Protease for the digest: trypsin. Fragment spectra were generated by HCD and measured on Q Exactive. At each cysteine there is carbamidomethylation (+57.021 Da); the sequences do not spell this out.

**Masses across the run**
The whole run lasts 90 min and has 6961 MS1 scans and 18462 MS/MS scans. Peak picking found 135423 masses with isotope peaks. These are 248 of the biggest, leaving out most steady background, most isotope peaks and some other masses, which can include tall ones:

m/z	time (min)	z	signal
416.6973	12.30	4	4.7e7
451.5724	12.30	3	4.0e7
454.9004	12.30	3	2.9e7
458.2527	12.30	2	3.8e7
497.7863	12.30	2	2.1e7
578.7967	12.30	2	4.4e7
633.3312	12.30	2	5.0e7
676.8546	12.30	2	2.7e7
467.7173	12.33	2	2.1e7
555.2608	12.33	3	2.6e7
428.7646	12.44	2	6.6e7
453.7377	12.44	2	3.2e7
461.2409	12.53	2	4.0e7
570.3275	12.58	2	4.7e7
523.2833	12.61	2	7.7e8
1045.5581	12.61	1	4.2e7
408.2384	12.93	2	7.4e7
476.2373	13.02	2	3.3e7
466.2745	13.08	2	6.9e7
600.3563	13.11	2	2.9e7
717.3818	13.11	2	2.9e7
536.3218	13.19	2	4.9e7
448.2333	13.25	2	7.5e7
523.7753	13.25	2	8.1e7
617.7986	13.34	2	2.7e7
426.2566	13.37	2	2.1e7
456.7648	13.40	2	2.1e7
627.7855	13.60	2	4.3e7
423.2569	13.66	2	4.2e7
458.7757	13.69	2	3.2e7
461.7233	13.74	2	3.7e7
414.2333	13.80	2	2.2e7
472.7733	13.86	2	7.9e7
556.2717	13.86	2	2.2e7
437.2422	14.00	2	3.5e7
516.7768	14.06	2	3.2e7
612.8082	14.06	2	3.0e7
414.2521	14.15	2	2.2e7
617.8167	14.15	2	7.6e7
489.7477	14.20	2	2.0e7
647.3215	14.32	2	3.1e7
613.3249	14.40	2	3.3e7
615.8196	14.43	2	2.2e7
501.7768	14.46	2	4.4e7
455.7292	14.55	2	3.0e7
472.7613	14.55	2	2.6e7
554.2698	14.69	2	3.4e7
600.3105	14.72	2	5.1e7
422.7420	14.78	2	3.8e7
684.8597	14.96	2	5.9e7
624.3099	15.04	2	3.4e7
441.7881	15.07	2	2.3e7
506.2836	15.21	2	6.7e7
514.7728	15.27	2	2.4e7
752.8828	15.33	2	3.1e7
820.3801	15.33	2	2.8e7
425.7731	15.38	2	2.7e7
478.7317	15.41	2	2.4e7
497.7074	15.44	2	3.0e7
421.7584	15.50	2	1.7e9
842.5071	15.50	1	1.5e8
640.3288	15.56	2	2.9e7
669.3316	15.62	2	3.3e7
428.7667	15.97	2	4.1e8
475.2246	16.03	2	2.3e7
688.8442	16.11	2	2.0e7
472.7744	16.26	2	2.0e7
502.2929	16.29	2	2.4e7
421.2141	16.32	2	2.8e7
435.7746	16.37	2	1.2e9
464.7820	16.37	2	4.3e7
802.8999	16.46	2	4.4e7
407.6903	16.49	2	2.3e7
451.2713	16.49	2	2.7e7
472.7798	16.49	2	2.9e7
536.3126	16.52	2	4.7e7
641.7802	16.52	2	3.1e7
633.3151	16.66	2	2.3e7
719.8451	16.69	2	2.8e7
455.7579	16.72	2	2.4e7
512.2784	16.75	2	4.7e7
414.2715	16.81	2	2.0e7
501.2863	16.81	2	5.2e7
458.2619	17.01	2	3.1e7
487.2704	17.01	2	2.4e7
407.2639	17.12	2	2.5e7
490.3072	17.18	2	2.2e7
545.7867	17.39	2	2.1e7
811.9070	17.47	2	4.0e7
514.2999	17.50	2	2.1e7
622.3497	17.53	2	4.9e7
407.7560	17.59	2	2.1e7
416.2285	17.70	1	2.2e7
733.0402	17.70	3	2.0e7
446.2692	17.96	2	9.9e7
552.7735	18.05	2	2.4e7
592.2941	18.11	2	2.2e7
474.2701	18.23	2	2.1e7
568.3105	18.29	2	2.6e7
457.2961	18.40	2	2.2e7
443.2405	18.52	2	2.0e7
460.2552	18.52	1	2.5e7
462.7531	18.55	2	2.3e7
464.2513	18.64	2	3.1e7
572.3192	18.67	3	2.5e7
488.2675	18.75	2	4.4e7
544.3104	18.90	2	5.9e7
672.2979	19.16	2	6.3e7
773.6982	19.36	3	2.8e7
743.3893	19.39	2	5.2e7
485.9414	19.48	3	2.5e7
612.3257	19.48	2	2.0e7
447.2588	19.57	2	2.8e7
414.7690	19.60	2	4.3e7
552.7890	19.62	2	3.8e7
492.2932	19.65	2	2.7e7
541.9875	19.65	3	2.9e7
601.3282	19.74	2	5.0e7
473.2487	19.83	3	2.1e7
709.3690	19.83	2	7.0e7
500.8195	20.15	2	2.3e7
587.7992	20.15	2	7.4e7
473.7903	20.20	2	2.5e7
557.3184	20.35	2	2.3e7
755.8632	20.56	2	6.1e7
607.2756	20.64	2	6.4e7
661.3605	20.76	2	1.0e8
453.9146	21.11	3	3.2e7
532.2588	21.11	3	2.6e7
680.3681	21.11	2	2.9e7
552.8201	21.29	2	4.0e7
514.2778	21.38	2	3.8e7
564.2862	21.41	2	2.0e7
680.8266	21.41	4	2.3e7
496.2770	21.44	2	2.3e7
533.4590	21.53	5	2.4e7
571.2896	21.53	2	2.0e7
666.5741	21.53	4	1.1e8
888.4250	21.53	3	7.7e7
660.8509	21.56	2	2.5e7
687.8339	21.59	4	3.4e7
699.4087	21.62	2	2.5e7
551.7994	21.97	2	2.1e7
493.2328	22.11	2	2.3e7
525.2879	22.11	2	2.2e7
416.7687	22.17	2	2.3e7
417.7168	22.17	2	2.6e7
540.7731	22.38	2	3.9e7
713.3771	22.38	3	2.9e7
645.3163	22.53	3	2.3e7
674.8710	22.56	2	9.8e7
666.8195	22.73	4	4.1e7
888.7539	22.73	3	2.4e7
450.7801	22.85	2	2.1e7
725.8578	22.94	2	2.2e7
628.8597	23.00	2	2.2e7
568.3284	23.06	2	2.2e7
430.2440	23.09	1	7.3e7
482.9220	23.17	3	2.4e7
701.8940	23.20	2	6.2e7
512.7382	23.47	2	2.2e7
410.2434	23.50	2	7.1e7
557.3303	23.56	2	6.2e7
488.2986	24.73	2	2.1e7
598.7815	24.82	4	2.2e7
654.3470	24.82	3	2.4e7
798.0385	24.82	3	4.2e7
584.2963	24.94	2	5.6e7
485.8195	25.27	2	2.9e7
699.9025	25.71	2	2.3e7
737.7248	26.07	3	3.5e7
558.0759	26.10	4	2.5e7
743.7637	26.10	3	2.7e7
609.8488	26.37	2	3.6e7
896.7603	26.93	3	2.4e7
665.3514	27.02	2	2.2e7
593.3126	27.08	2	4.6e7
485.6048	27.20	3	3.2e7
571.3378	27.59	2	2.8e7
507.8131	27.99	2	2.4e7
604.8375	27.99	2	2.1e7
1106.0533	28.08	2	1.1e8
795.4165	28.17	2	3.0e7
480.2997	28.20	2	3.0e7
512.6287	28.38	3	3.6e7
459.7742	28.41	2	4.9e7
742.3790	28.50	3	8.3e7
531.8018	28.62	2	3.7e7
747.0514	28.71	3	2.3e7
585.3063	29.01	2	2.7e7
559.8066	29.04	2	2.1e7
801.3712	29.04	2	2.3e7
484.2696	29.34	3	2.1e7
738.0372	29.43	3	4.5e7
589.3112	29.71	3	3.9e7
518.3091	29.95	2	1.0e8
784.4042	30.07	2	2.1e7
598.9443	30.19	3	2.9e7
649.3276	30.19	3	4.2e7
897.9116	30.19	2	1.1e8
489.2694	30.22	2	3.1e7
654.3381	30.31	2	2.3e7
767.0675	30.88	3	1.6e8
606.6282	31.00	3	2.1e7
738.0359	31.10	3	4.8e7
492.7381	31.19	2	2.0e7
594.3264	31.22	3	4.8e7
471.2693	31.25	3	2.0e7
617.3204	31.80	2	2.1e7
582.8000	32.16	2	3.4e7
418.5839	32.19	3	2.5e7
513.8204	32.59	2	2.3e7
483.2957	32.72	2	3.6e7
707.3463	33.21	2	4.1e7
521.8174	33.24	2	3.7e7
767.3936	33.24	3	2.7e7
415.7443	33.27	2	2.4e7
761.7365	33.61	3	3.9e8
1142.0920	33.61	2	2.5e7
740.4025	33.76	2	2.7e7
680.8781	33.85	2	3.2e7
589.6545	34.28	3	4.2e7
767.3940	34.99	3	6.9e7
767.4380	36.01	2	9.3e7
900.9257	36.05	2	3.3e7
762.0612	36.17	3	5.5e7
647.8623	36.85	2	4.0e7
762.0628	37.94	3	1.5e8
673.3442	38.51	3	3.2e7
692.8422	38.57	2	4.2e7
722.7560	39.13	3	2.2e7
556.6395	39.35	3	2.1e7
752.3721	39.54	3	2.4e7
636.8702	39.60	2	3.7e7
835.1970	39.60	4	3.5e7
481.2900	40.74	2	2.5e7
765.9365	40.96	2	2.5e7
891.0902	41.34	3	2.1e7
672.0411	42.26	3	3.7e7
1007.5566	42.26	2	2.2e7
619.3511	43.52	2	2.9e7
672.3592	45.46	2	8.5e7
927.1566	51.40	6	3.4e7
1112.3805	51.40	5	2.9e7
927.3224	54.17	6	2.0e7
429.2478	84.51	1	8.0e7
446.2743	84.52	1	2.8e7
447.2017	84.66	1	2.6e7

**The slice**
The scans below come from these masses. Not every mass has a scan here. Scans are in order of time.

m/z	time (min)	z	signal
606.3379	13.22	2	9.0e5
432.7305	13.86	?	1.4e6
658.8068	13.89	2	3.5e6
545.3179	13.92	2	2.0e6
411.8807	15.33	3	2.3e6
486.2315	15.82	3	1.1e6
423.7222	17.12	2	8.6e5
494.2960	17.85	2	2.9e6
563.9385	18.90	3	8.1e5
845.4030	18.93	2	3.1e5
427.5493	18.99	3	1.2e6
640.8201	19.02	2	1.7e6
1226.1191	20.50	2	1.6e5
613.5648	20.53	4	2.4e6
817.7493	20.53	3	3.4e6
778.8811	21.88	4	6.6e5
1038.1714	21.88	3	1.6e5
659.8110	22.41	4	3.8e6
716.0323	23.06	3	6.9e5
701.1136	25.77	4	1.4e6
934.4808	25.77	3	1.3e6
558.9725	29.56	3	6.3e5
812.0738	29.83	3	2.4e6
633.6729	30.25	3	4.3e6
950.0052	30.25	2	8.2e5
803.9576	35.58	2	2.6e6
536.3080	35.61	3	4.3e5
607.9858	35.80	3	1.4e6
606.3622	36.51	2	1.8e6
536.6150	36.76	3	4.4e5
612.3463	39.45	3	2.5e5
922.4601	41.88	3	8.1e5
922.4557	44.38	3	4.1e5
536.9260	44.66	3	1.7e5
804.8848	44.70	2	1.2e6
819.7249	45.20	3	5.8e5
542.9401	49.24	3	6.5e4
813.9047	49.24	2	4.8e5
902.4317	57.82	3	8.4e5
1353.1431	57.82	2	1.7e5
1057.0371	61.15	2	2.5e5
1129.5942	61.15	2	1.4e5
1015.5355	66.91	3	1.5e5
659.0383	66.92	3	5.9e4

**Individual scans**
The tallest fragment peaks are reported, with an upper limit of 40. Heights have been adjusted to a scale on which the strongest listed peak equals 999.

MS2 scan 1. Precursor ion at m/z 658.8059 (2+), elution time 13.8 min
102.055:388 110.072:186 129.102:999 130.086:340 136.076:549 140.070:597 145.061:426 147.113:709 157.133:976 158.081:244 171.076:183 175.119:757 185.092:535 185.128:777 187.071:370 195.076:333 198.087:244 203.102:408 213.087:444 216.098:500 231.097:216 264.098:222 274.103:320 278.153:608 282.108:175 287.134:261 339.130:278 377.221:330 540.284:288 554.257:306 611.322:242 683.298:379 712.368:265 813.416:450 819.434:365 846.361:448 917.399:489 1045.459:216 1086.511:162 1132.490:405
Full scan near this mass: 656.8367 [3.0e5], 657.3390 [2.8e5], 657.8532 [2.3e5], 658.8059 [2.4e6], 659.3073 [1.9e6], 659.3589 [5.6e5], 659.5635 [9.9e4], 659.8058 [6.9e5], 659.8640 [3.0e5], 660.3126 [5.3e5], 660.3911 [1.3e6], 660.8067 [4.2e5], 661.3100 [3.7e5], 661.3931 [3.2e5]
Best candidate: LASGAAYETYDR (strong)
Assignments: a2 at 157.133, b2 at 185.128, y1 at 175.119, imm. Y at 136.076, ASG internal at 216.098, y7 at 917.399, y6 at 846.361, y10 at 1132.490, imm. E at 102.055, y5 at 683.298, y4 at 554.257, ASGA internal at 287.134, ASG-H2O internal at 198.087, y9 at 1045.459

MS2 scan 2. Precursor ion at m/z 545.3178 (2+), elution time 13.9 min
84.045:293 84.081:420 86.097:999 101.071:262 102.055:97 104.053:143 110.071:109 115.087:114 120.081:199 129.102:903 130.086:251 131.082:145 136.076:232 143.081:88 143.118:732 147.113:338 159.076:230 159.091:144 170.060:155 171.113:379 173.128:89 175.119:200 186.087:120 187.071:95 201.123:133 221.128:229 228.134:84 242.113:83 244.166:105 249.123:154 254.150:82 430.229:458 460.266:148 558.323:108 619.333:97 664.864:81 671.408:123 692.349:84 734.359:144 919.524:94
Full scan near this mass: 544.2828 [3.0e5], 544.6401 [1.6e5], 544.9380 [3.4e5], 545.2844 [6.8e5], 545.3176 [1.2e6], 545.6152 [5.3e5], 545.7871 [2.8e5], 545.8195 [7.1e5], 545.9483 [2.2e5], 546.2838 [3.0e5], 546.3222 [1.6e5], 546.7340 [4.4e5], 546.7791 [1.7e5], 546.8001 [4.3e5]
Best candidate: no confident match

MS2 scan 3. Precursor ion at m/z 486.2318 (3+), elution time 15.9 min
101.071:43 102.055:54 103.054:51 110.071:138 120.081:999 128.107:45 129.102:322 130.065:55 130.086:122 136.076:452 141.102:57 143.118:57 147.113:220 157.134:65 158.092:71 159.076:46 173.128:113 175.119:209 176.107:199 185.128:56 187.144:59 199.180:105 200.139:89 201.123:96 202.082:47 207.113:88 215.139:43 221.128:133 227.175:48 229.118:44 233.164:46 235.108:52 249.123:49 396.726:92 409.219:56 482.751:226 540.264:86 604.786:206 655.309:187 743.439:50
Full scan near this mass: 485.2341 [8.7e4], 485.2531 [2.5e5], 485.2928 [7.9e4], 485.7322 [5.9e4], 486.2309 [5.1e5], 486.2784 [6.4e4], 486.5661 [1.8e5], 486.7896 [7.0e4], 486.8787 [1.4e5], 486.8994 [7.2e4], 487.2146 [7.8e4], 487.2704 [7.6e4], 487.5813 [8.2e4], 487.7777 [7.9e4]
Best candidate: no confident match

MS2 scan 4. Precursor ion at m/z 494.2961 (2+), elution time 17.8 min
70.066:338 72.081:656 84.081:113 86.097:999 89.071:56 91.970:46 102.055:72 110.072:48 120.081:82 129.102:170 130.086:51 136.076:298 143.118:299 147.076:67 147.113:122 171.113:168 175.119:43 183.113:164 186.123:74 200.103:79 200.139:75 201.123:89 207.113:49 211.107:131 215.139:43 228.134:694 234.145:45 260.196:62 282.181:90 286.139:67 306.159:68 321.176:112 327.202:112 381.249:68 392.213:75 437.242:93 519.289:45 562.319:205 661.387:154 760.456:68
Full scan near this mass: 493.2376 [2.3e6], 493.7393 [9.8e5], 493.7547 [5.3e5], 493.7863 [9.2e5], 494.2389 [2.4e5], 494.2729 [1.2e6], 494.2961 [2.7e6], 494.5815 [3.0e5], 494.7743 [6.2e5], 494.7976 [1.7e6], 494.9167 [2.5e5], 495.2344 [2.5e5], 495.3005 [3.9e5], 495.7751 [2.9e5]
Best candidate: LNVVGIASSK (very strong)
Assignments: imm. L/I at 86.097, b2 at 228.134, imm. V at 72.081, GI-CO internal at 143.118, y6 at 562.319, y1-H2O at 129.102, GI internal at 171.113, y7 at 661.387, b2-NH3 at 211.107, y1 at 147.113, imm. K-NH3 at 84.081, b3 at 327.202, y3 at 321.176, a2 at 200.139, y4 at 392.213, y8 at 760.456, y1-NH3 at 130.086, y2 at 234.145

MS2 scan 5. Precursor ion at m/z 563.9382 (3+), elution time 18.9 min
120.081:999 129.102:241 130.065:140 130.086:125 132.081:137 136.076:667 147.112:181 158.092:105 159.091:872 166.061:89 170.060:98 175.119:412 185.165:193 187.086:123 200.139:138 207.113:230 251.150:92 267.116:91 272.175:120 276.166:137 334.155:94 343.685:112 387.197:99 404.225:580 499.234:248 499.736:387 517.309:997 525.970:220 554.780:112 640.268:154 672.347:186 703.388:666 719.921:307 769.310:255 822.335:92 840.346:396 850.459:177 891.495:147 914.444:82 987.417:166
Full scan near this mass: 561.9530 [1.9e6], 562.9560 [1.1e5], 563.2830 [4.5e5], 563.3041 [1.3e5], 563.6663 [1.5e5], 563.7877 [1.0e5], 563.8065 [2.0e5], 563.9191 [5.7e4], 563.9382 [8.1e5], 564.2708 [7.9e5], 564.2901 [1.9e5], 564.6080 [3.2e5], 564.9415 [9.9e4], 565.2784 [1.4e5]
Best candidate: ATTHNDEAFWIQTR (very strong)
Assignments: imm. F at 120.081, y4 at 517.309, imm. W at 159.091, y5 at 703.388, y3 at 404.225, y1 at 175.119, b8 at 840.346, b7 at 769.310, y6 at 850.459, b9 at 987.417, b6 at 640.268, y2 at 276.166, y5-NH3++ at 343.685, y1-NH3 at 158.092, y3-NH3 at 387.197, FW internal at 334.155, b8-H2O at 822.335

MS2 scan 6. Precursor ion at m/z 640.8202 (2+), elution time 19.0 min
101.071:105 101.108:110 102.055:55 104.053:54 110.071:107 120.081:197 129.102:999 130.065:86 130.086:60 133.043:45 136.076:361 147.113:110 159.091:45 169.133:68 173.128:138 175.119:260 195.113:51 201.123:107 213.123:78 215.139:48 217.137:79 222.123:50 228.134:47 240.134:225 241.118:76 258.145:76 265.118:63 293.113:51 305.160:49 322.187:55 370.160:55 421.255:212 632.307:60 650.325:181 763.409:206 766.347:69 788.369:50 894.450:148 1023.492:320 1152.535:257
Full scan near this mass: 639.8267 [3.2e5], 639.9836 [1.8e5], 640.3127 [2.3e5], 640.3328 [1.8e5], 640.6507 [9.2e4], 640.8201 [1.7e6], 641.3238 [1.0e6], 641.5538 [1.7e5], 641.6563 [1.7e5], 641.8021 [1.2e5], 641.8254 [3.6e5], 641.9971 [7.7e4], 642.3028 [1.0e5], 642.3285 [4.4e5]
Best candidate: KEEMLNDVFR (very strong)
Assignments: y8 at 1023.492, y1 at 175.119, y9 at 1152.535, b2-H2O at 240.134, y3 at 421.255, y6 at 763.409, imm. F at 120.081, y5 at 650.325, y7 at 894.450, a1 at 101.108, b2-NH3 at 241.118, b2 at 258.145, parent-NH3++ at 632.307, b3-NH3 at 370.160, y2 at 322.187, imm. E at 102.055, imm. M at 104.053, y2-NH3 at 305.160, LN internal at 228.134

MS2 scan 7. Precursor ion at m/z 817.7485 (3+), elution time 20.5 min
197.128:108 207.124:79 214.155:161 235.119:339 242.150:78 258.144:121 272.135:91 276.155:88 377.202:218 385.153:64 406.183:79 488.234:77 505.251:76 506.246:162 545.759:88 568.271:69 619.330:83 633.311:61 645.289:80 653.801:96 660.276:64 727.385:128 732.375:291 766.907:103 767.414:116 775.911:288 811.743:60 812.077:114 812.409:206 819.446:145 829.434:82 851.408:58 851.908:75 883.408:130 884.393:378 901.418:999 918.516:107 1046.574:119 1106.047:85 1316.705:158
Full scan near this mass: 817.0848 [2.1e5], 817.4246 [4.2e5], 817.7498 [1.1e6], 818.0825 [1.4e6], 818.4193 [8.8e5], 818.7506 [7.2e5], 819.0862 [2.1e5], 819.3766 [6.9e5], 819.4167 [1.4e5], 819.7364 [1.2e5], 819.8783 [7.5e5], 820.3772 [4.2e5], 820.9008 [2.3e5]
Best candidate: QLCLDRDPHGNVQVSLIETEK (very strong)
Assignments: b7 at 901.418, b7-NH3 at 884.393, PH internal at 235.119, y14++ at 775.911, y3 at 377.202, parent-NH3+++ M+1 at 812.409, y4 at 506.246, a2 at 214.155, y12 at 1316.705, y7 at 819.446, b7-H2O at 883.408, y13++ at 727.385, y2-H2O at 258.144, y9 at 1046.574, y14-H2O++ M+1 at 767.414, parent-NH3+++ at 812.077, y8 at 918.516, y14-H2O++ at 766.907, b11++ at 653.801, DR internal at 272.135, y2 at 276.155, y5 at 619.330, b11-NH3++ at 645.289, PH-CO internal at 207.124, PHGN internal at 406.183, b2 at 242.150, y4-H2O at 488.234, PHGNV internal at 505.251, b15-NH3++ at 851.908, b9++ at 568.271, b3-NH3 at 385.153, PHGNVQ internal at 633.311, parent-H2O+++ at 811.743, b15-H2O++ at 851.408

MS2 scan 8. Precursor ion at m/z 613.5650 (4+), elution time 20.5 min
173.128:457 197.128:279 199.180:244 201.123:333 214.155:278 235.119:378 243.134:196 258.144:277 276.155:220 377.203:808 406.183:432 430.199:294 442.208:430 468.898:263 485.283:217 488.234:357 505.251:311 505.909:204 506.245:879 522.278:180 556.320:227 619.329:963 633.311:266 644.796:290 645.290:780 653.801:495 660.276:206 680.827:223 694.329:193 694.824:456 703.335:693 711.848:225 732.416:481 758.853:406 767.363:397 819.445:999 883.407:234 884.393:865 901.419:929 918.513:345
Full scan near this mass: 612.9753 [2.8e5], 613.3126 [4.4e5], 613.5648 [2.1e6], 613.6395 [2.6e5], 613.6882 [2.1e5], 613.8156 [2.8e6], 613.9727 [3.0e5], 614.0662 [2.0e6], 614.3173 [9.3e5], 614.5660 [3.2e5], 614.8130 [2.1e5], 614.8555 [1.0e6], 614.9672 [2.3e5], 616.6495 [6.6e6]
The same neutral mass as scan 7, in a different charge state and at about the same time. Recurring here: that scan's b7, b11++, y2, y3, y4, y5, y7 and y8.
Best candidate: QLCLDRDPHGNVQVSLIETEK (very strong)
Assignments: y7 at 819.445, y5 at 619.329, b7 at 901.419, y4 at 506.245, b7-NH3 at 884.393, y3 at 377.203, b11-NH3++ at 645.290, b12++ at 703.335, b11++ at 653.801, y6 at 732.416, SL-CO internal at 173.128, b12-NH3++ at 694.824, PHGN internal at 406.183, b7-H2O++ at 442.208, b13-NH3++ at 758.853, b13++ at 767.363, PH internal at 235.119, y4-H2O at 488.234, y8 at 918.513, SL internal at 201.123, PHGNV internal at 505.251, b11-H2O++ at 644.796, a2 at 214.155, y2-H2O at 258.144, PHGNVQ internal at 633.311, b7-H2O at 883.407, y2 at 276.155, IE internal at 243.134, b12-H2O++ at 694.329

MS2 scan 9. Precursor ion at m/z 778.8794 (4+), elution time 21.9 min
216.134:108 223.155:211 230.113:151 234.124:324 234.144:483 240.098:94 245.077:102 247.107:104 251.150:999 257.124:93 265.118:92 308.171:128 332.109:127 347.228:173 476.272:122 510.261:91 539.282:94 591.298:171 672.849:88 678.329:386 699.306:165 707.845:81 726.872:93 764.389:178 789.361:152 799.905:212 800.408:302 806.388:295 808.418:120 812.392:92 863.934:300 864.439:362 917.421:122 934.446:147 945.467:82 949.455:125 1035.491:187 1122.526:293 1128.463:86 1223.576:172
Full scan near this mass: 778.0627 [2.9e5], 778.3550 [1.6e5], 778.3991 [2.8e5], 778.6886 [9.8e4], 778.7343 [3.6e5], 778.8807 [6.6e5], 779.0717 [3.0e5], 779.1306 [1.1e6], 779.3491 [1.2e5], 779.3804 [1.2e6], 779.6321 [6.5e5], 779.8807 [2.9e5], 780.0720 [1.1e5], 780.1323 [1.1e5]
Best candidate: IHGFEDLHLHASLGAQYTSTQQSDEISK (very strong)
Assignments: b2 at 251.150, y2 at 234.144, y6 at 678.329, b16++ M+1 at 864.439, b15++ M+1 at 800.408, b16++ at 863.934, y7 at 806.388, y10 at 1122.526, b15++ at 799.905, a2 at 223.155, y9 at 1035.491, b14++ at 764.389, y3 at 347.228, y11 at 1223.576, y5 at 591.298, b6 at 699.306, y7-NH3 at 789.361, TQ internal at 230.113, y8 at 934.446, b3 at 308.171, SDE internal at 332.109, b8 at 949.455, y8-NH3 at 917.421, y4 at 476.272, y2-H2O at 216.134, YT-H2O internal at 247.107, ED internal at 245.077, b13-H2O++ at 726.872, QQ internal at 257.124, b7 at 812.392, YT internal at 265.118, b17++ at 945.467

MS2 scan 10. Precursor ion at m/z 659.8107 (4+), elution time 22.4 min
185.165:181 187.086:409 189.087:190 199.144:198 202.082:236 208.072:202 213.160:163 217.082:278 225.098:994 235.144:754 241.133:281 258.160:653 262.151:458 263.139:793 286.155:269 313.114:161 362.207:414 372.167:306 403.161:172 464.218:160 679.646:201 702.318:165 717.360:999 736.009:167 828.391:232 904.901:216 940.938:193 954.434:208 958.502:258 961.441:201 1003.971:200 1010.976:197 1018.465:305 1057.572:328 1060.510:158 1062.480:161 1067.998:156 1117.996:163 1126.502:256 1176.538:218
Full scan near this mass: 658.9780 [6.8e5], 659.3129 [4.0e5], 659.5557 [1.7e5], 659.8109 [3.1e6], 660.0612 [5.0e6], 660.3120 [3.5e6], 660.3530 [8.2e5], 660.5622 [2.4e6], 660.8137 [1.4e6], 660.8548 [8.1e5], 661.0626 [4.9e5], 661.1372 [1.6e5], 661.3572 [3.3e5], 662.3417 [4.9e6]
Best candidate: unidentified

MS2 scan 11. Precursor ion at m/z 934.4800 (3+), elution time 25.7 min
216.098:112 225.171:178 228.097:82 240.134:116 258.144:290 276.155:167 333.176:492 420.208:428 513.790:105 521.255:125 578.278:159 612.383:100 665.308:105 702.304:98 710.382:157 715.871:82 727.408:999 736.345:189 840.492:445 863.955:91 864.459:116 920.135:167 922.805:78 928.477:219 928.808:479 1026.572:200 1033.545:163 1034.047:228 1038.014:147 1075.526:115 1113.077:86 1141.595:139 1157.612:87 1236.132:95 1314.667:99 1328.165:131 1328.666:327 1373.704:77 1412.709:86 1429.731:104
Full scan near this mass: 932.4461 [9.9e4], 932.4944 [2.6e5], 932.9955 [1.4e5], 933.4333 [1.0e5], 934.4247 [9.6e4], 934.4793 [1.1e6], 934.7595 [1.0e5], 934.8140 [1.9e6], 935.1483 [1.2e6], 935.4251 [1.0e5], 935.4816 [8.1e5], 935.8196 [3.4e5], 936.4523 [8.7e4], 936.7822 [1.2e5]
Best candidate: RLVSGVDIWMNTPTRPLEASGTSGEK (very strong)
Assignments: b7 at 727.408, y3 at 333.176, parent-NH3+++ at 928.808, b8 at 840.492, y4 at 420.208, b25++ M+1 at 1328.666, y2-H2O at 258.144, b18++ M+1 at 1034.047, parent-H2O+++ at 928.477, b9 at 1026.572, y8 at 736.345, y2 at 276.155, b18++ at 1033.545, y6 at 578.278, b7-NH3 at 710.382, y19++ at 1038.014, b25++ at 1328.165, y5 at 521.255, b15++ M+1 at 864.459, y11 at 1075.526, NT internal at 216.098, b9++ at 513.790, y7 at 665.308, y14 at 1429.731, b6 at 612.383, y13-H2O at 1314.667, b15++ at 863.955, b10 at 1157.612, y14-NH3 at 1412.709

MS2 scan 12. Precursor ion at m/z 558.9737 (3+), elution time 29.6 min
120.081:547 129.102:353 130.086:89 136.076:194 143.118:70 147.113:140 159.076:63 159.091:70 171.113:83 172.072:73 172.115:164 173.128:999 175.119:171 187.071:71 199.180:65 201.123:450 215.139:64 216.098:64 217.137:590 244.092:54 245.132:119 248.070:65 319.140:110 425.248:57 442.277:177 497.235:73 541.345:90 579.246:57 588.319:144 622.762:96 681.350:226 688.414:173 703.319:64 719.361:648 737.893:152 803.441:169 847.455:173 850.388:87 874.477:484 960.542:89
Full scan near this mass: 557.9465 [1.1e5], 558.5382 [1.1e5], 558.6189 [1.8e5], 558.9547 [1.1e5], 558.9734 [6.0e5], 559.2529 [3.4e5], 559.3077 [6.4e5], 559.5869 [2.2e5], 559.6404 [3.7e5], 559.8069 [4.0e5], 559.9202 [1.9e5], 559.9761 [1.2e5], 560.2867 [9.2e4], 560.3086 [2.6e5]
Best candidate: SLLGEGGTLKPNFWR (very strong)
Assignments: a2 at 173.128, y5 at 719.361, imm. F at 120.081, b2 at 201.123, y12++ at 681.350, y6 at 847.455, y1 at 175.119, y13++ at 737.893, y10++ at 588.319, y7 at 960.542, LG internal at 171.113, GE internal at 187.071, LG-CO internal at 143.118, imm. W at 159.091, GGT internal at 216.098, TL internal at 215.139, GT internal at 159.076, GEG internal at 244.092
Looks chimeric with: MIADFVPVAR/2 at m/z 559.81, with b2 at 245.132, y4 at 442.277, y5 at 541.345, y6 at 688.414, y7 at 803.441, y8 at 874.477

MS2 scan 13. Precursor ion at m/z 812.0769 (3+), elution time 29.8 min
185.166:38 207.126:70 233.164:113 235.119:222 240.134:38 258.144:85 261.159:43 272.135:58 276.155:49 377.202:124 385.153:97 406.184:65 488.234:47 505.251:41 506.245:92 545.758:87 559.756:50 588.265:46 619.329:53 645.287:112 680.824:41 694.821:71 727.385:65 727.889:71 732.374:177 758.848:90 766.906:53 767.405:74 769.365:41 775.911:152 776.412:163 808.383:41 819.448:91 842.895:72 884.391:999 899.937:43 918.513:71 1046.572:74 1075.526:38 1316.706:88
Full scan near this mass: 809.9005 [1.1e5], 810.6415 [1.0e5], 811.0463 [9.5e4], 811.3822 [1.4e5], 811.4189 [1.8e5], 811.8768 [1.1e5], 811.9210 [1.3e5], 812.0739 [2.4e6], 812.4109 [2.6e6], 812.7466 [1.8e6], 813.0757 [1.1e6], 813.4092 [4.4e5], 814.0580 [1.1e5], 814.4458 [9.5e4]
Against scan 7, this peptide measures about 17.01 Da lighter. The peaks in common include that scan's y4, y5, y7, y8, y9, y12, y13++ and y14++. Moved by the same mass, divided by the ion's charge: scan 7's b7 to 884.391, b9++ to 559.756, b11++ to 645.287.
Best candidate: (-17.03)-QLCLDRDPHGNVQVSLIETEK (very strong)
Assignments: b7 at 884.391, PH internal at 235.119, y14++ M+1 at 776.412, y14++ at 775.911, y3 at 377.202, b11++ at 645.287, b3 at 385.153, y4 at 506.245, y7 at 819.448, b13++ at 758.848, y12 at 1316.706, y2-H2O at 258.144, y9 at 1046.572, y14-NH3++ at 767.405, b15-H2O++ at 842.895, y13++ M+1 at 727.889, b12++ at 694.821, y8 at 918.513, PH-CO internal at 207.126, y13++ at 727.385, PHGN internal at 406.184, DR internal at 272.135, y14-H2O++ at 766.906, y5 at 619.329, b9++ at 559.756, y2 at 276.155, y4-H2O at 488.234, b10++ at 588.265, b16-NH3++ at 899.937, b14++ at 808.383, PHGNV internal at 505.251, b6 at 769.365

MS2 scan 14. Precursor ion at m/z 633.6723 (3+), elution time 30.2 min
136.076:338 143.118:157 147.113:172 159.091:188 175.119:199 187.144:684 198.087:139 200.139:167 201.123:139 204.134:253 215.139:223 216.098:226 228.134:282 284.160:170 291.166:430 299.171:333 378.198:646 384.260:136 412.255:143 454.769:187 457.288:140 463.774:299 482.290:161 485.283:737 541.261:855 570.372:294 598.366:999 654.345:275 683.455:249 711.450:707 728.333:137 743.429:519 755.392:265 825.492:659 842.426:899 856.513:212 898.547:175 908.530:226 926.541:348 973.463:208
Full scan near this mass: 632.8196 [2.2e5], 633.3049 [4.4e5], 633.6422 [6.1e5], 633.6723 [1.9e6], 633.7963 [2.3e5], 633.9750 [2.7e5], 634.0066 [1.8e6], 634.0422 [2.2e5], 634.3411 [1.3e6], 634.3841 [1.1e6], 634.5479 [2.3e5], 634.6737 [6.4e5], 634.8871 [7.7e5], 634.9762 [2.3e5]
Best candidate: RLNTILNTMSTIYSSGK (very strong)
Assignments: b5 at 598.366, y8 at 842.426, y5 at 541.261, b4 at 485.283, b6 at 711.450, TI-CO internal at 187.144, b7 at 825.492, y4 at 378.198, y3 at 291.166, b8 at 926.541, imm. Y at 136.076, b8++ at 463.774, a5 at 570.372, LN internal at 228.134, y6 at 654.345, y7 at 755.392, y2 at 204.134, a6 at 683.455, NT internal at 216.098, b8-H2O at 908.530, TI internal at 215.139, y9 at 973.463, b8-H2O++ at 454.769, a8 at 898.547, y1 at 147.113, LN-CO internal at 200.139, a4 at 457.288, NT-H2O internal at 198.087

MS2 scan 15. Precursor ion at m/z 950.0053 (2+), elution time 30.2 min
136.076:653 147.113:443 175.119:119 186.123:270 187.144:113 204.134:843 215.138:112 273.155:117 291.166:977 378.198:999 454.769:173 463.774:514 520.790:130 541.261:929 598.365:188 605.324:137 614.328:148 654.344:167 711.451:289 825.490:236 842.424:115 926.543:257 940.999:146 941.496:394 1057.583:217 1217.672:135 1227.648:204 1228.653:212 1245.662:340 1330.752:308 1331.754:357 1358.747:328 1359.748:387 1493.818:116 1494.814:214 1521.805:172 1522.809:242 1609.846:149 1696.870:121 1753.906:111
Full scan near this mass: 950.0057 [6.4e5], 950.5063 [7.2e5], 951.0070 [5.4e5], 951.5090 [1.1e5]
The same neutral mass as scan 14, at another charge and at about the same time. Shared peaks include scan 14's b8++, y1, y2, y3, y4, y5, y6 and y8.
Best candidate: RLNTILNTMSTIYSSGK (very strong)
Assignments: y4 at 378.198, y3 at 291.166, y5 at 541.261, y2 at 204.134, imm. Y at 136.076, b8++ at 463.774, y1 at 147.113, parent-NH3++ at 941.496, b12 M+1 at 1359.748, a12 M+1 at 1331.754, b11 at 1245.662, b12 at 1358.747, a12 at 1330.752, b6 at 711.451, y2-H2O at 186.123, b8 at 926.543, b13 M+1 at 1522.809, b7 at 825.490, b9 at 1057.583, b11-H2O M+1 at 1228.653, b11-H2O at 1227.648, b5 at 598.365, b8-H2O++ at 454.769, b13 at 1521.805, y6 at 654.344, b11-H2O++ at 614.328, parent-H2O++ at 940.999, a11 at 1217.672, y3-H2O at 273.155, a13 at 1493.818, y8 at 842.424, TI-CO internal at 187.144, TI internal at 215.138

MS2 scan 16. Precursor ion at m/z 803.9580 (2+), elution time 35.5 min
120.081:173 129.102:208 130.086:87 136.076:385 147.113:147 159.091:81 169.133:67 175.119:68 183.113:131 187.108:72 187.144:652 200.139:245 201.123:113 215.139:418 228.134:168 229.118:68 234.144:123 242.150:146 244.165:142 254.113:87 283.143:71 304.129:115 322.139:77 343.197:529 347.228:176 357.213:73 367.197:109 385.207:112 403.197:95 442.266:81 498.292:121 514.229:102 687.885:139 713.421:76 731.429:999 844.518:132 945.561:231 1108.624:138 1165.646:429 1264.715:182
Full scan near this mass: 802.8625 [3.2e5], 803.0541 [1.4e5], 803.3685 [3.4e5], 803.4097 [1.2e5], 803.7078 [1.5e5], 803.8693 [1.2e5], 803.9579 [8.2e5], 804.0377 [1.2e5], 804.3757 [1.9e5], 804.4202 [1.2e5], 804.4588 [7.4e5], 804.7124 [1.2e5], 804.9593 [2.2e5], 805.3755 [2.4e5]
Best candidate: TLQVGYTIPSSILSK (very strong)
Assignments: y7 at 731.429, a2 at 187.144, b3 at 343.197, y11 at 1165.646, b2 at 215.139, imm. Y at 136.076, QV-CO internal at 200.139, y9 at 945.561, y1-H2O at 129.102, y12 at 1264.715, y3 at 347.228, QV internal at 228.134, y1 at 147.113, LQ internal at 242.150, y13-H2O++ at 687.885, y10 at 1108.624, y8 at 844.518, SI-H2O internal at 183.113, y2 at 234.144, PSSIL internal at 498.292, GYT-H2O internal at 304.129, SI internal at 201.123, IPSS internal at 385.207, y1-NH3 at 130.086, b4 at 442.266, GYT internal at 322.139, y7-H2O at 713.421, y7-H2O++ at 357.213

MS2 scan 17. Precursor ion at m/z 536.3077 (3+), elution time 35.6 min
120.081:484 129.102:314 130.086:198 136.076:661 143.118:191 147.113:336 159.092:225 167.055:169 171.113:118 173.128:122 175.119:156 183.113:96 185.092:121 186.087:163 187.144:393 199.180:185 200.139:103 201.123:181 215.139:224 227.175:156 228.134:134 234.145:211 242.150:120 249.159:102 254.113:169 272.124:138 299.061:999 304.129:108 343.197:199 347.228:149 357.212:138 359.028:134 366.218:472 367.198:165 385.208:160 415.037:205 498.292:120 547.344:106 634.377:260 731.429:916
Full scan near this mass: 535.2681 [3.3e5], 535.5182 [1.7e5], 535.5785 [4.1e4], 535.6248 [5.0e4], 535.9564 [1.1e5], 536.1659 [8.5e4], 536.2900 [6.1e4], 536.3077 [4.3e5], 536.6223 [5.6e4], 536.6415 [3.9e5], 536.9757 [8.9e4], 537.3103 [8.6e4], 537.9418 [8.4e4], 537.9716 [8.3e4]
Same neutral mass as scan 16, in a different charge state and at about the same time. The peaks in common include that scan's b2, b3, y1, y2, y3 and y7.
Best candidate: TLQVGYTIPSSILSK (very strong)
Assignments: y7 at 731.429, imm. Y at 136.076, y7++ at 366.218, a2 at 187.144, y1 at 147.113, y1-H2O at 129.102, y6 at 634.377, b2 at 215.139, y2 at 234.145, b3 at 343.197, y1-NH3 at 130.086, IL-CO internal at 199.180, SI internal at 201.123, PSS-H2O internal at 254.113, IPSS internal at 385.208, IL internal at 227.175, y3 at 347.228, PSS internal at 272.124, y7-H2O++ at 357.212, QV internal at 228.134, SI-CO internal at 173.128, PS internal at 185.092, LQ internal at 242.150, PSSIL internal at 498.292, y5 at 547.344, QV-CO internal at 200.139, SI-H2O internal at 183.113

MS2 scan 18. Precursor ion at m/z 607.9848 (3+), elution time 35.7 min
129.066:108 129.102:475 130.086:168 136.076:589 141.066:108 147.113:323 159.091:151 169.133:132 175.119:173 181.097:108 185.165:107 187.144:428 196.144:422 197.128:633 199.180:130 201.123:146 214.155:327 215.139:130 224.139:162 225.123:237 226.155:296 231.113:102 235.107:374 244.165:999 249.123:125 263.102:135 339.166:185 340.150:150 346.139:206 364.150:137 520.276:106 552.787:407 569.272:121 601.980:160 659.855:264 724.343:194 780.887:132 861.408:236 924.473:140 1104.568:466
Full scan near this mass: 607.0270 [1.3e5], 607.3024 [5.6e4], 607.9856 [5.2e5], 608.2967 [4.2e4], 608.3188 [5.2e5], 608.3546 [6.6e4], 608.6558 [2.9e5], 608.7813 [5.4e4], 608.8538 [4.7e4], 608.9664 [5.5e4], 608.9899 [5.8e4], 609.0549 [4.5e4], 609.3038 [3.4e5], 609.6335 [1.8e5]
Best candidate: QLDFTIGEEFRELPK (strong)
Assignments: y2 at 244.165, TI-H2O internal at 197.128, y1-H2O at 129.102, y9 at 1104.568, TI-CO internal at 187.144, y9++ at 552.787, DF-CO internal at 235.107, a2 at 214.155, y1 at 147.113, y2-H2O at 226.155, y11++ at 659.855, b2-NH3 at 225.123, DFT-H2O internal at 346.139, b12-H2O++ at 724.343, b3-H2O at 339.166, y1-NH3 at 130.086, b2-H2O at 224.139, parent-H2O+++ at 601.980, b3-NH3 at 340.150, DFT internal at 364.150, DF internal at 263.102, b13-H2O++ at 780.887, TI internal at 215.139, FT internal at 249.123, FT-H2O internal at 231.113

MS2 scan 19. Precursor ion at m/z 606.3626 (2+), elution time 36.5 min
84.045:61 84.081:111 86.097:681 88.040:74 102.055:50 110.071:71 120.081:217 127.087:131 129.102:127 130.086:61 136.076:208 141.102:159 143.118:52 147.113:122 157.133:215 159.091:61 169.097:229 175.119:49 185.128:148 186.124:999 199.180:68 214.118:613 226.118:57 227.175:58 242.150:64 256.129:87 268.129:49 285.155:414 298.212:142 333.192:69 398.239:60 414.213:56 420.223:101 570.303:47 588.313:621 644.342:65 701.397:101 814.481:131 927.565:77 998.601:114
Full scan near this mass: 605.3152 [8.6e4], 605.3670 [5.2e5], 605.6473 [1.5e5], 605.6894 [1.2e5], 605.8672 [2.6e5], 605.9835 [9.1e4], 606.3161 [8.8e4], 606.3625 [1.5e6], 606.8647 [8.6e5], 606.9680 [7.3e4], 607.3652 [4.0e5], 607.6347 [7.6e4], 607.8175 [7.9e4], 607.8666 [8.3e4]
Best candidate: NVAILIPASWK (very strong)
Assignments: a2 at 186.124, imm. L/I at 86.097, y5 at 588.313, b2 at 214.118, b3 at 285.155, PA internal at 169.097, AI-CO internal at 157.133, PA-CO internal at 141.102, AI internal at 185.128, AIL internal at 298.212, y7 at 814.481, y1-H2O at 129.102, y1 at 147.113, y9 at 998.601, imm. K-NH3 at 84.081, y6 at 701.397, y3 at 420.223, PAS internal at 256.129, y8 at 927.565, y2 at 333.192, IL-CO internal at 199.180, y1-NH3 at 130.086, imm. W at 159.091, b4 at 398.239, IL internal at 227.175, b3-NH3 at 268.129, y5-H2O at 570.303

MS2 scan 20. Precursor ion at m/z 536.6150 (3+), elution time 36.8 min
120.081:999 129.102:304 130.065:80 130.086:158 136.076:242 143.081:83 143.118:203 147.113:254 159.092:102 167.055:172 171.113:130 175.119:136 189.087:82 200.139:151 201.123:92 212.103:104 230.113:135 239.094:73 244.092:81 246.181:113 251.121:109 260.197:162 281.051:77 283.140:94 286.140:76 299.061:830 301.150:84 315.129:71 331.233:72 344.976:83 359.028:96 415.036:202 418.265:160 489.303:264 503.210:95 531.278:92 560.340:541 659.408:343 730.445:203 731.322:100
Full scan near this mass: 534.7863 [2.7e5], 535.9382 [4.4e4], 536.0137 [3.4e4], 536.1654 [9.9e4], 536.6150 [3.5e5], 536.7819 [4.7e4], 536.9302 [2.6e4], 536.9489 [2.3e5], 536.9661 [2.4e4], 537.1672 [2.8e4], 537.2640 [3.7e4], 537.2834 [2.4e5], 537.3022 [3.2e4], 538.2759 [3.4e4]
Best candidate: STQDAVEFAVAASALK (very strong)
Assignments: imm. F at 120.081, y6 at 560.340, y7 at 659.408, y1-H2O at 129.102, y5 at 489.303, y1 at 147.113, AV-CO internal at 143.118, y8 at 730.445, y2 at 260.197, y4 at 418.265, y1-NH3 at 130.086, TQ internal at 230.113, AV internal at 171.113, TQ-H2O internal at 212.103, b7 at 731.322, b5 at 503.210, y4-NH3++ at 201.123, AASA internal at 301.150, AA internal at 143.081, b2 at 189.087, QD internal at 244.092, DAV internal at 286.140, y3 at 331.233, QDA internal at 315.129

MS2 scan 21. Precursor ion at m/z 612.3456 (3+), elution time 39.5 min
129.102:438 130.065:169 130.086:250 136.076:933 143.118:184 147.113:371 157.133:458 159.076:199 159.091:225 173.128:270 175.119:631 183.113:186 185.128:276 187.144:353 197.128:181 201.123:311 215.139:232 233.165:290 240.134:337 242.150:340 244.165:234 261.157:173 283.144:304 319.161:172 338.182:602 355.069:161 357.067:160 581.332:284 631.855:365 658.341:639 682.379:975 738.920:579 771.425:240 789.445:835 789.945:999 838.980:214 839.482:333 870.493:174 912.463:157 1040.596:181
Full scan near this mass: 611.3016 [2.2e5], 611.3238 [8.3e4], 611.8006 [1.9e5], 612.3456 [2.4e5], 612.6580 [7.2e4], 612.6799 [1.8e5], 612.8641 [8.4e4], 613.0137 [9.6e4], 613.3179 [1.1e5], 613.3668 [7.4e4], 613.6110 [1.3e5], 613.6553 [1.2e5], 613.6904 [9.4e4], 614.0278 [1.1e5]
Best candidate: GTVTLTTFASAMLPIRR (strong)
Assignments: y14++ M+1 at 789.945, y12++ at 682.379, y14++ at 789.445, y1 at 175.119, y13++ at 738.920, y11++ at 631.855, b3-H2O at 240.134, y15++ M+1 at 839.482, y10++ at 581.332, y15++ at 838.980, b2 at 159.076

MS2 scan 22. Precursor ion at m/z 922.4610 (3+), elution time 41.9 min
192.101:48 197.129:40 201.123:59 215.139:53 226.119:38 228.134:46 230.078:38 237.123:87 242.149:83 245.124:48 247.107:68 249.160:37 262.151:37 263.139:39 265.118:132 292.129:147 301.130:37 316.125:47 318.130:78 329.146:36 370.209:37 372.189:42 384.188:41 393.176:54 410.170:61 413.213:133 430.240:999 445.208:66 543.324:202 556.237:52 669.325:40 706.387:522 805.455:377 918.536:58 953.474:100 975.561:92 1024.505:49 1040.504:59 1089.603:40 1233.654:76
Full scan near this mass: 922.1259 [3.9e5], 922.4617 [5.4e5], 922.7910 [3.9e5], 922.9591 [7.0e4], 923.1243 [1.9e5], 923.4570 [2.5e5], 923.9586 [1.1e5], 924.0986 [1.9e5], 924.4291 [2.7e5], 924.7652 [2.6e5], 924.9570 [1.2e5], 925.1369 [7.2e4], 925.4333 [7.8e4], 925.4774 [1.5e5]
Best candidate: YTYQLTGNVVNDYGSNGLVYIPASR as its M+1 isotope (strong)
Assignments: y4 at 430.240, y6 at 706.387, y7 at 805.455, y5 at 543.324, YQ internal at 292.129, y4-NH3 at 413.213, b2 at 265.118, y9 at 975.561, a2 at 237.123, QL internal at 242.149, y12 at 1233.654, b2-H2O at 247.107, b3-H2O at 410.170, b9 at 1040.504, y8 at 918.536, TYQ internal at 393.176, LT internal at 215.139, b4 at 556.237, y2-NH3 at 245.124, GSNG internal at 316.125, TGNV internal at 372.189, LT-H2O internal at 197.129, b5 at 669.325, y10 at 1089.603, VY internal at 263.139, ND internal at 230.078, y2 at 262.151, GNVV internal at 370.209, VND internal at 329.146

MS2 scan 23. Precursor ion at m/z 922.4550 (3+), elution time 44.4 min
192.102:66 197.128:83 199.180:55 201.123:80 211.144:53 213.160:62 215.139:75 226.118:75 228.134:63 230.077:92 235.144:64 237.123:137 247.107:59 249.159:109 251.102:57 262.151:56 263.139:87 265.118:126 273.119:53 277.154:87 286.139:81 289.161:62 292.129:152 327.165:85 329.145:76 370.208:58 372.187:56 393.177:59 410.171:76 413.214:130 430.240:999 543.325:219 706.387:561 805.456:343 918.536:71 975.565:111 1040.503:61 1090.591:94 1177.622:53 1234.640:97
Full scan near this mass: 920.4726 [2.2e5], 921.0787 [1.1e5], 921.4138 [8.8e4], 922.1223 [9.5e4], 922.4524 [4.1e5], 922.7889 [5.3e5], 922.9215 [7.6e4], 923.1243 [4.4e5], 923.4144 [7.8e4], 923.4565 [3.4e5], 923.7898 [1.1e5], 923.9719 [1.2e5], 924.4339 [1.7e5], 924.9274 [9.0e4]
Best candidate: YTYQLTGNVVNDYGSN(+0.98)GLVYIPASR (very strong)
Assignments: y4 at 430.240, y6 at 706.387, y7 at 805.456, y5 at 543.325, YQ internal at 292.129, a2 at 237.123, y4-NH3 at 413.214, b2 at 265.118, y9 at 975.565, YI-CO internal at 249.159, y12 at 1234.640, y10 at 1090.591, ND internal at 230.077, VY internal at 263.139, YI internal at 277.154, LT-H2O internal at 197.128, N(+0.98)GL internal at 286.139, VND internal at 329.145, b3-H2O at 410.171, LT internal at 215.139, y8 at 918.536, VY-CO internal at 235.144, LV internal at 213.160, b9 at 1040.503, TYQ internal at 393.177, b2-H2O at 247.107, GNVV internal at 370.208, TGNV internal at 372.187, y2 at 262.151, TGN internal at 273.119, y11 at 1177.622, IP internal at 211.144

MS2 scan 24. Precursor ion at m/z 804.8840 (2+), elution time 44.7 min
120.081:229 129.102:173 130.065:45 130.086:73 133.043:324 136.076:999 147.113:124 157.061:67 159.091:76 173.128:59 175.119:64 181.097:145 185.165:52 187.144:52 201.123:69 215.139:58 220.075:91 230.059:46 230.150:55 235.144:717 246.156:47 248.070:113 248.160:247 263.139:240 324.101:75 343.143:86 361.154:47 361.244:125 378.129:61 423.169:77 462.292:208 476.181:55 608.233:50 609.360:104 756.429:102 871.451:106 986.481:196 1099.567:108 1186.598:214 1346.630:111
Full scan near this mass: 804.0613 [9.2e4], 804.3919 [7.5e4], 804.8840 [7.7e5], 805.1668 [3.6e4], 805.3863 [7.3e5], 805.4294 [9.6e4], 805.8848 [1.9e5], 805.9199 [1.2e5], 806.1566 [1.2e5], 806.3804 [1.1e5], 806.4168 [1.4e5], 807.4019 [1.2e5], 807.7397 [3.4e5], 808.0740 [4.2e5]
Best candidate: VYCSLDDFFTITK (very strong)
Assignments: imm. Y at 136.076, a2 at 235.144, imm. C(cam) at 133.043, y2 at 248.160, b2 at 263.139, imm. F at 120.081, y10 at 1186.598, y4 at 462.292, y8 at 986.481, y1-H2O at 129.102, y3 at 361.244, y1 at 147.113, CS internal at 248.070, y11 at 1346.630, y9 at 1099.567, y7 at 871.451, y5 at 609.360, y6 at 756.429, CS-CO internal at 220.075, CSL-H2O internal at 343.143, b3 at 423.169, YC internal at 324.101, y1-NH3 at 130.086, SL internal at 201.123, DDF internal at 378.129, SL-CO internal at 173.128, TI internal at 215.139, CSLD internal at 476.181, y2-H2O at 230.150, TI-CO internal at 187.144, CSL internal at 361.154, CS-H2O internal at 230.059

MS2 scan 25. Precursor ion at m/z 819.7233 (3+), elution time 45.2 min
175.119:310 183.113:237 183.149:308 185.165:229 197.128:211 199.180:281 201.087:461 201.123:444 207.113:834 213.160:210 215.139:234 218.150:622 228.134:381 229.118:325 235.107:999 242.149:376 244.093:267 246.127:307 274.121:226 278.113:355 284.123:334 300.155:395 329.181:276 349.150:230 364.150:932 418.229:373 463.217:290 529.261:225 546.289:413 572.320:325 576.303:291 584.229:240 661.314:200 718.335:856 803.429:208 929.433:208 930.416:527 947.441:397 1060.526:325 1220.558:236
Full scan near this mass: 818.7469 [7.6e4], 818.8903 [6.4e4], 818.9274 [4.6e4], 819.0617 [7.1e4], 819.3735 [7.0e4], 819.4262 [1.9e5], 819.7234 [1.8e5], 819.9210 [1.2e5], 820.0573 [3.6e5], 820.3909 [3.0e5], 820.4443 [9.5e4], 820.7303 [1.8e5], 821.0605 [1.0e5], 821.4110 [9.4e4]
Best candidate: YAEVLLNYAEACLQTGDQAEAK (very strong)
Assignments: b2 at 235.107, b3 at 364.150, y7 at 718.335, a2 at 207.113, y2 at 218.150, y9-NH3 at 930.416, AE internal at 201.087, y2-NH3 at 201.123, y5 at 546.289, y9 at 947.441, AEV internal at 300.155, LN internal at 228.134, LQ internal at 242.149, y4 at 418.229, NY internal at 278.113, y10 at 1060.526, EV internal at 229.118, CL-CO internal at 246.127, b5 at 576.303, b4 at 463.217, y3-H2O at 329.181, DQ internal at 244.093, y11 at 1220.558, NYA internal at 349.150, VL-CO internal at 185.165, CL internal at 274.121, y5-NH3 at 529.261, VL internal at 213.160, b7 at 803.429, y9-H2O at 929.433, y6 at 661.314

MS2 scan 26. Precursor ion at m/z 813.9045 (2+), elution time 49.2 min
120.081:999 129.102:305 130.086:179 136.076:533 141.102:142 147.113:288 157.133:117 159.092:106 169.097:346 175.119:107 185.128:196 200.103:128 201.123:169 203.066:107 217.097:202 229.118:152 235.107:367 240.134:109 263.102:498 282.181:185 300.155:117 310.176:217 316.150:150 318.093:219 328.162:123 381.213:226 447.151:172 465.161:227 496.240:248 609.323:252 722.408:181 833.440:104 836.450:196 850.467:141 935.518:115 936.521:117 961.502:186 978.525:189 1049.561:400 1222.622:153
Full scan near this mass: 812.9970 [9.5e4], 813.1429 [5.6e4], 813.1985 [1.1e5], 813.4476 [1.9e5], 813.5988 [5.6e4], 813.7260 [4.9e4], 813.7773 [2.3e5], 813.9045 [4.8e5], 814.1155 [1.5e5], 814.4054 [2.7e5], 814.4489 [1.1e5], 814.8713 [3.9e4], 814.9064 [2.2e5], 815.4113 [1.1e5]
Best candidate: FDSDLAQQILDAYK (very strong)
Assignments: imm. F at 120.081, imm. Y at 136.076, b2 at 263.102, y9 at 1049.561, a2 at 235.107, y1-H2O at 129.102, y1 at 147.113, y5 at 609.323, y4 at 496.240, b4 at 465.161, y3 at 381.213, DSD internal at 318.093, y2 at 310.176, LA internal at 185.128, y8 at 978.525, y8-NH3 at 961.502, y6 at 722.408, y1-NH3 at 130.086, b4-H2O at 447.151, DL-CO internal at 201.123, DL internal at 229.118, SDL internal at 316.150, y7 at 850.467, AQ internal at 200.103, AQQ internal at 328.162, LA-CO internal at 157.133, DLA internal at 300.155, DS internal at 203.066, y7-NH3 at 833.440

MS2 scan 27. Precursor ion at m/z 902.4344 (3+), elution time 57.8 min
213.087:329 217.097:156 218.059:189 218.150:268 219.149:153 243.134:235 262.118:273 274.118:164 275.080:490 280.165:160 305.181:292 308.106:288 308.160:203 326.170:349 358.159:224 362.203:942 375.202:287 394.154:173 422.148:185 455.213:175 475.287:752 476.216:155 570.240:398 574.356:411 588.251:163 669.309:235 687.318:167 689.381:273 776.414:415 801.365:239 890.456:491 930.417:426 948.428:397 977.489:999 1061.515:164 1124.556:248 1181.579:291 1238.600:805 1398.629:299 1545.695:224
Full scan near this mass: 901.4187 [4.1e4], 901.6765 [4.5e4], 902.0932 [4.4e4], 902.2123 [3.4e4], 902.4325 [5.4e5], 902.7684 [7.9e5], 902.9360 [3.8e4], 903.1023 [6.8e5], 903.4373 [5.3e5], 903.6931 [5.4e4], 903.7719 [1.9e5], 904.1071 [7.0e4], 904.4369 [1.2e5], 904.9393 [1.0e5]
Best candidate: ETLEDVNFIVFCGGFSNSDVLGSAK (very strong)
Assignments: y10 at 977.489, y4 at 362.203, y13 at 1238.600, y5 at 475.287, y9 at 890.456, CGG internal at 275.080, b8-H2O at 930.417, y8 at 776.414, y6 at 574.356, b5-H2O at 570.240, b8 at 948.428, b3-H2O at 326.170, b2-H2O at 213.087, y14 at 1398.629, y3 at 305.181, y12 at 1181.579, FC internal at 308.106, NFI internal at 375.202, NF internal at 262.118, y7 at 689.381, y2 at 218.150, y11 at 1124.556, b7 at 801.365, LE internal at 243.134, b6-H2O at 669.309, y15 at 1545.695, LED internal at 358.159, CG internal at 218.059, FCGG internal at 422.148, b4-H2O at 455.213, b6 at 687.318, b9 at 1061.515, b5 at 588.251, DVNF internal at 476.216

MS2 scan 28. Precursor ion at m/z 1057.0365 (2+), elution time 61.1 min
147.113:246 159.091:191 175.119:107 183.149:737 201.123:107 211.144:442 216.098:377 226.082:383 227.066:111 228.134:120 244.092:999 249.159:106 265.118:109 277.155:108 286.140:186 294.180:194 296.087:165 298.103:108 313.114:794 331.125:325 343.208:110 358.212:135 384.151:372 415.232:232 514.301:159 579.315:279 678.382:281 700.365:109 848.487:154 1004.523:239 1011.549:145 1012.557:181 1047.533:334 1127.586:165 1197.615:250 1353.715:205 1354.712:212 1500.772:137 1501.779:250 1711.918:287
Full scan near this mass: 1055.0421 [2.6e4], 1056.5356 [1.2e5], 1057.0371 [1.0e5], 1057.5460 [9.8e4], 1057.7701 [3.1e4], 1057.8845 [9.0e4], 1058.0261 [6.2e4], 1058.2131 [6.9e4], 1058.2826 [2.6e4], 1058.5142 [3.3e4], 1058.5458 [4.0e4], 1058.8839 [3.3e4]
Best candidate: NESAPIFGVADYGIVGDLFK as its M+1 isotope (very strong)
Assignments: b2 at 244.092, b3-H2O at 313.114, PI-CO internal at 183.149, PI internal at 211.144, b2-H2O at 226.082, a2 at 216.098, b4-H2O at 384.151, parent-H2O++ at 1047.533, b3 at 331.125, y6 at 678.382, y5 at 579.315, y11 at 1197.615, y14 M+1 at 1501.779, y1 at 147.113, PIFG internal at 415.232, y13 M+1 at 1354.712, y13 at 1353.715, y2 at 294.180, VAD internal at 286.140, y9 M+1 at 1012.557, PIFGV internal at 514.301, y8 at 848.487, y9 at 1011.549, y14 at 1500.772, PIF internal at 358.212, GVA internal at 228.134, b2-NH3 at 227.066, y2-NH3 at 277.155

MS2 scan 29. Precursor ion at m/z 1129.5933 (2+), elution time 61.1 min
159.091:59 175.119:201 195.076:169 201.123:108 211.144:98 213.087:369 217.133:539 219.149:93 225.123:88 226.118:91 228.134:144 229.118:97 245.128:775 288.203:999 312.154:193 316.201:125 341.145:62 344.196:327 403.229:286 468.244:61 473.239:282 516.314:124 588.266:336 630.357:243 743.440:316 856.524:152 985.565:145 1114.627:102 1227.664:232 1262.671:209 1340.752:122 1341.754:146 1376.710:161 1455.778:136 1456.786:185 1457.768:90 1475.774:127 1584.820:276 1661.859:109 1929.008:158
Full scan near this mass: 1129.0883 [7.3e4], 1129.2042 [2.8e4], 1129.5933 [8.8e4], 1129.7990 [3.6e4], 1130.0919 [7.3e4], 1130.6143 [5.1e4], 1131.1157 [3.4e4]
Best candidate: ETVPFVEDLNQEILNIDLR as its M+1 isotope (very strong)
Assignments: y2 at 288.203, PF internal at 245.128, PF-CO internal at 217.133, b2-H2O at 213.087, PFVED internal at 588.266, VPF internal at 344.196, y6 at 743.440, y3 at 403.229, PFVE internal at 473.239, y13 at 1584.820, y5 at 630.357, y10 at 1227.664, y1 at 175.119, b3-H2O at 312.154, y12 M+1 at 1456.786, y7 at 856.524, y11 M+1 at 1341.754, y8 at 985.565, LN internal at 228.134, y12 at 1455.778, y4 at 516.314, y11 at 1340.752, TV internal at 201.123, VE internal at 229.118

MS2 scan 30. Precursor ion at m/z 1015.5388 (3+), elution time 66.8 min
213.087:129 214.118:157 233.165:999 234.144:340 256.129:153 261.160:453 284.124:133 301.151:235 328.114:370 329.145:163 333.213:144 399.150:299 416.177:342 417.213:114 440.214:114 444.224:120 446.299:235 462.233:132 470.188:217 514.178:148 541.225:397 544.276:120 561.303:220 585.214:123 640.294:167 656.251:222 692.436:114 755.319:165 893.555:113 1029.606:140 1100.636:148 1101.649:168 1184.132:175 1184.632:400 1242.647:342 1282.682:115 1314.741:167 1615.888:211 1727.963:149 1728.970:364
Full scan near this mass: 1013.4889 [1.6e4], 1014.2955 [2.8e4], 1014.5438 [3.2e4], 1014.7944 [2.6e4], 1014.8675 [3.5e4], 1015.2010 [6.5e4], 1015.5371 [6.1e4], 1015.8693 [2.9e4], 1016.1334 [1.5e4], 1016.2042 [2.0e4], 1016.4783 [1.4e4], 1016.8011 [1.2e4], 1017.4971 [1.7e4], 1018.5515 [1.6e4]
Best candidate: FISNVDPDDAAGVLNSIDVAHSIFVLVSK as its M+2 isotope (strong)
Assignments: a2 at 233.165, b2 at 261.160, y23++ M+1 at 1184.632, DPD internal at 328.114, SNVD internal at 416.177, y2 at 234.144, PDDA internal at 399.150, SNV internal at 301.151, y4 at 446.299, b5 at 561.303, PDDAA internal at 470.188, y23++ at 1184.132, y12 at 1314.741, NVD internal at 329.145, NV internal at 214.118, y10 at 1100.636, y3 at 333.213, y9 at 1029.606, b4 at 462.233, DP internal at 213.087, b4-H2O at 444.224, b5-NH3 at 544.276, y6 at 692.436

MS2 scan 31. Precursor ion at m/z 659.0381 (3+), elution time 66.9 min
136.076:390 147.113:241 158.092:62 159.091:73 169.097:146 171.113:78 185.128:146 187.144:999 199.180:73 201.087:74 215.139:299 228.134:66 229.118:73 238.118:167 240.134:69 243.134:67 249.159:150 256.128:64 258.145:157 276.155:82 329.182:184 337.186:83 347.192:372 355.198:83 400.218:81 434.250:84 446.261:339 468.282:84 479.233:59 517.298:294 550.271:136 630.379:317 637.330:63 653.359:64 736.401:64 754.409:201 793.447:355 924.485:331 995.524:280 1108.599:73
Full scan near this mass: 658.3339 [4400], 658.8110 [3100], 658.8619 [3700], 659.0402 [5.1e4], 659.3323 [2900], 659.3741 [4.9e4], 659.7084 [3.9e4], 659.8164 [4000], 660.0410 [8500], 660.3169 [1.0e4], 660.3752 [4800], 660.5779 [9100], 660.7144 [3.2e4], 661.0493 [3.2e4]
Best candidate: TINAPASVLLAMYIAVAEK (very strong)
Assignments: a2 at 187.144, imm. Y at 136.076, y3 at 347.192, y7 at 793.447, y4 at 446.261, y8 at 924.485, y6 at 630.379, b2 at 215.139, y5 at 517.298, y9 at 995.524, y1 at 147.113, b8 at 754.409, b3 at 329.182, PAS-H2O internal at 238.118, y2-H2O at 258.145, AP internal at 169.097, LA internal at 185.128, PASVL internal at 468.282, PASV internal at 355.198, y2 at 276.155, b4 at 400.218, AV internal at 171.113, AE internal at 201.087, y10 at 1108.599, APA internal at 240.134, IN internal at 228.134, b8-H2O at 736.401, parent-NH3+++ at 653.359, PAS internal at 256.128, b7-H2O at 637.330, LAMY internal at 479.233

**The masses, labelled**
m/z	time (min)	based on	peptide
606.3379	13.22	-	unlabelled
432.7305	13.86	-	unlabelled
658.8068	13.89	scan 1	LASGAAYETYDR
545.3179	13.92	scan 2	unlabelled
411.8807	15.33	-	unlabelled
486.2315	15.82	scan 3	unlabelled
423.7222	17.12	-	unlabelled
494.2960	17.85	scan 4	LNVVGIASSK
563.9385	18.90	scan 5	ATTHNDEAFWIQTR
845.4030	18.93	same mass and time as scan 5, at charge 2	ATTHNDEAFWIQTR
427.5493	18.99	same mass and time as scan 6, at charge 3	KEEMLNDVFR
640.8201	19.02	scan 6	KEEMLNDVFR
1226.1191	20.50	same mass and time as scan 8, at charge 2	QLCLDRDPHGNVQVSLIETEK
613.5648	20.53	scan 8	QLCLDRDPHGNVQVSLIETEK
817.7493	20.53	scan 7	QLCLDRDPHGNVQVSLIETEK
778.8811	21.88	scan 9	IHGFEDLHLHASLGAQYTSTQQSDEISK
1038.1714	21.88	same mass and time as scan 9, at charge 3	IHGFEDLHLHASLGAQYTSTQQSDEISK
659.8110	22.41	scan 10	unlabelled
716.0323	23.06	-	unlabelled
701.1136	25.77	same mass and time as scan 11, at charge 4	RLVSGVDIWMNTPTRPLEASGTSGEK
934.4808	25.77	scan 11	RLVSGVDIWMNTPTRPLEASGTSGEK
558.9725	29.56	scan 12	SLLGEGGTLKPNFWR
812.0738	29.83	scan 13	(-17.03)-QLCLDRDPHGNVQVSLIETEK
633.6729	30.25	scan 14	RLNTILNTMSTIYSSGK
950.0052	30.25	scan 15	RLNTILNTMSTIYSSGK
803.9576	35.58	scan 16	TLQVGYTIPSSILSK
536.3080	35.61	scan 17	TLQVGYTIPSSILSK
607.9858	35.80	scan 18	QLDFTIGEEFRELPK
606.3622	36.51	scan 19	NVAILIPASWK
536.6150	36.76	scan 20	STQDAVEFAVAASALK
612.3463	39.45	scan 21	GTVTLTTFASAMLPIRR
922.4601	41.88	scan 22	YTYQLTGNVVNDYGSNGLVYIPASR as its M+1 isotope
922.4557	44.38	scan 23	YTYQLTGNVVNDYGSN(+0.98)GLVYIPASR
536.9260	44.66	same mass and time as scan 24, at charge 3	VYCSLDDFFTITK
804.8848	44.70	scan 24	VYCSLDDFFTITK
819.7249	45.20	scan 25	YAEVLLNYAEACLQTGDQAEAK
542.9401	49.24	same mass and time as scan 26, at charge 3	FDSDLAQQILDAYK
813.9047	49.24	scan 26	FDSDLAQQILDAYK
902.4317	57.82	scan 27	ETLEDVNFIVFCGGFSNSDVLGSAK
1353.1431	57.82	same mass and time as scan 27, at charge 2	ETLEDVNFIVFCGGFSNSDVLGSAK
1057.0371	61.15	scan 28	NESAPIFGVADYGIVGDLFK as its M+1 isotope
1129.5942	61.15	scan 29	ETVPFVEDLNQEILNIDLR as its M+1 isotope
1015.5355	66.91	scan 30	FISNVDPDDAAGVLNSIDVAHSIFVLVSK as its M+2 isotope
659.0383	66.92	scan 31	TINAPASVLLAMYIAVAEK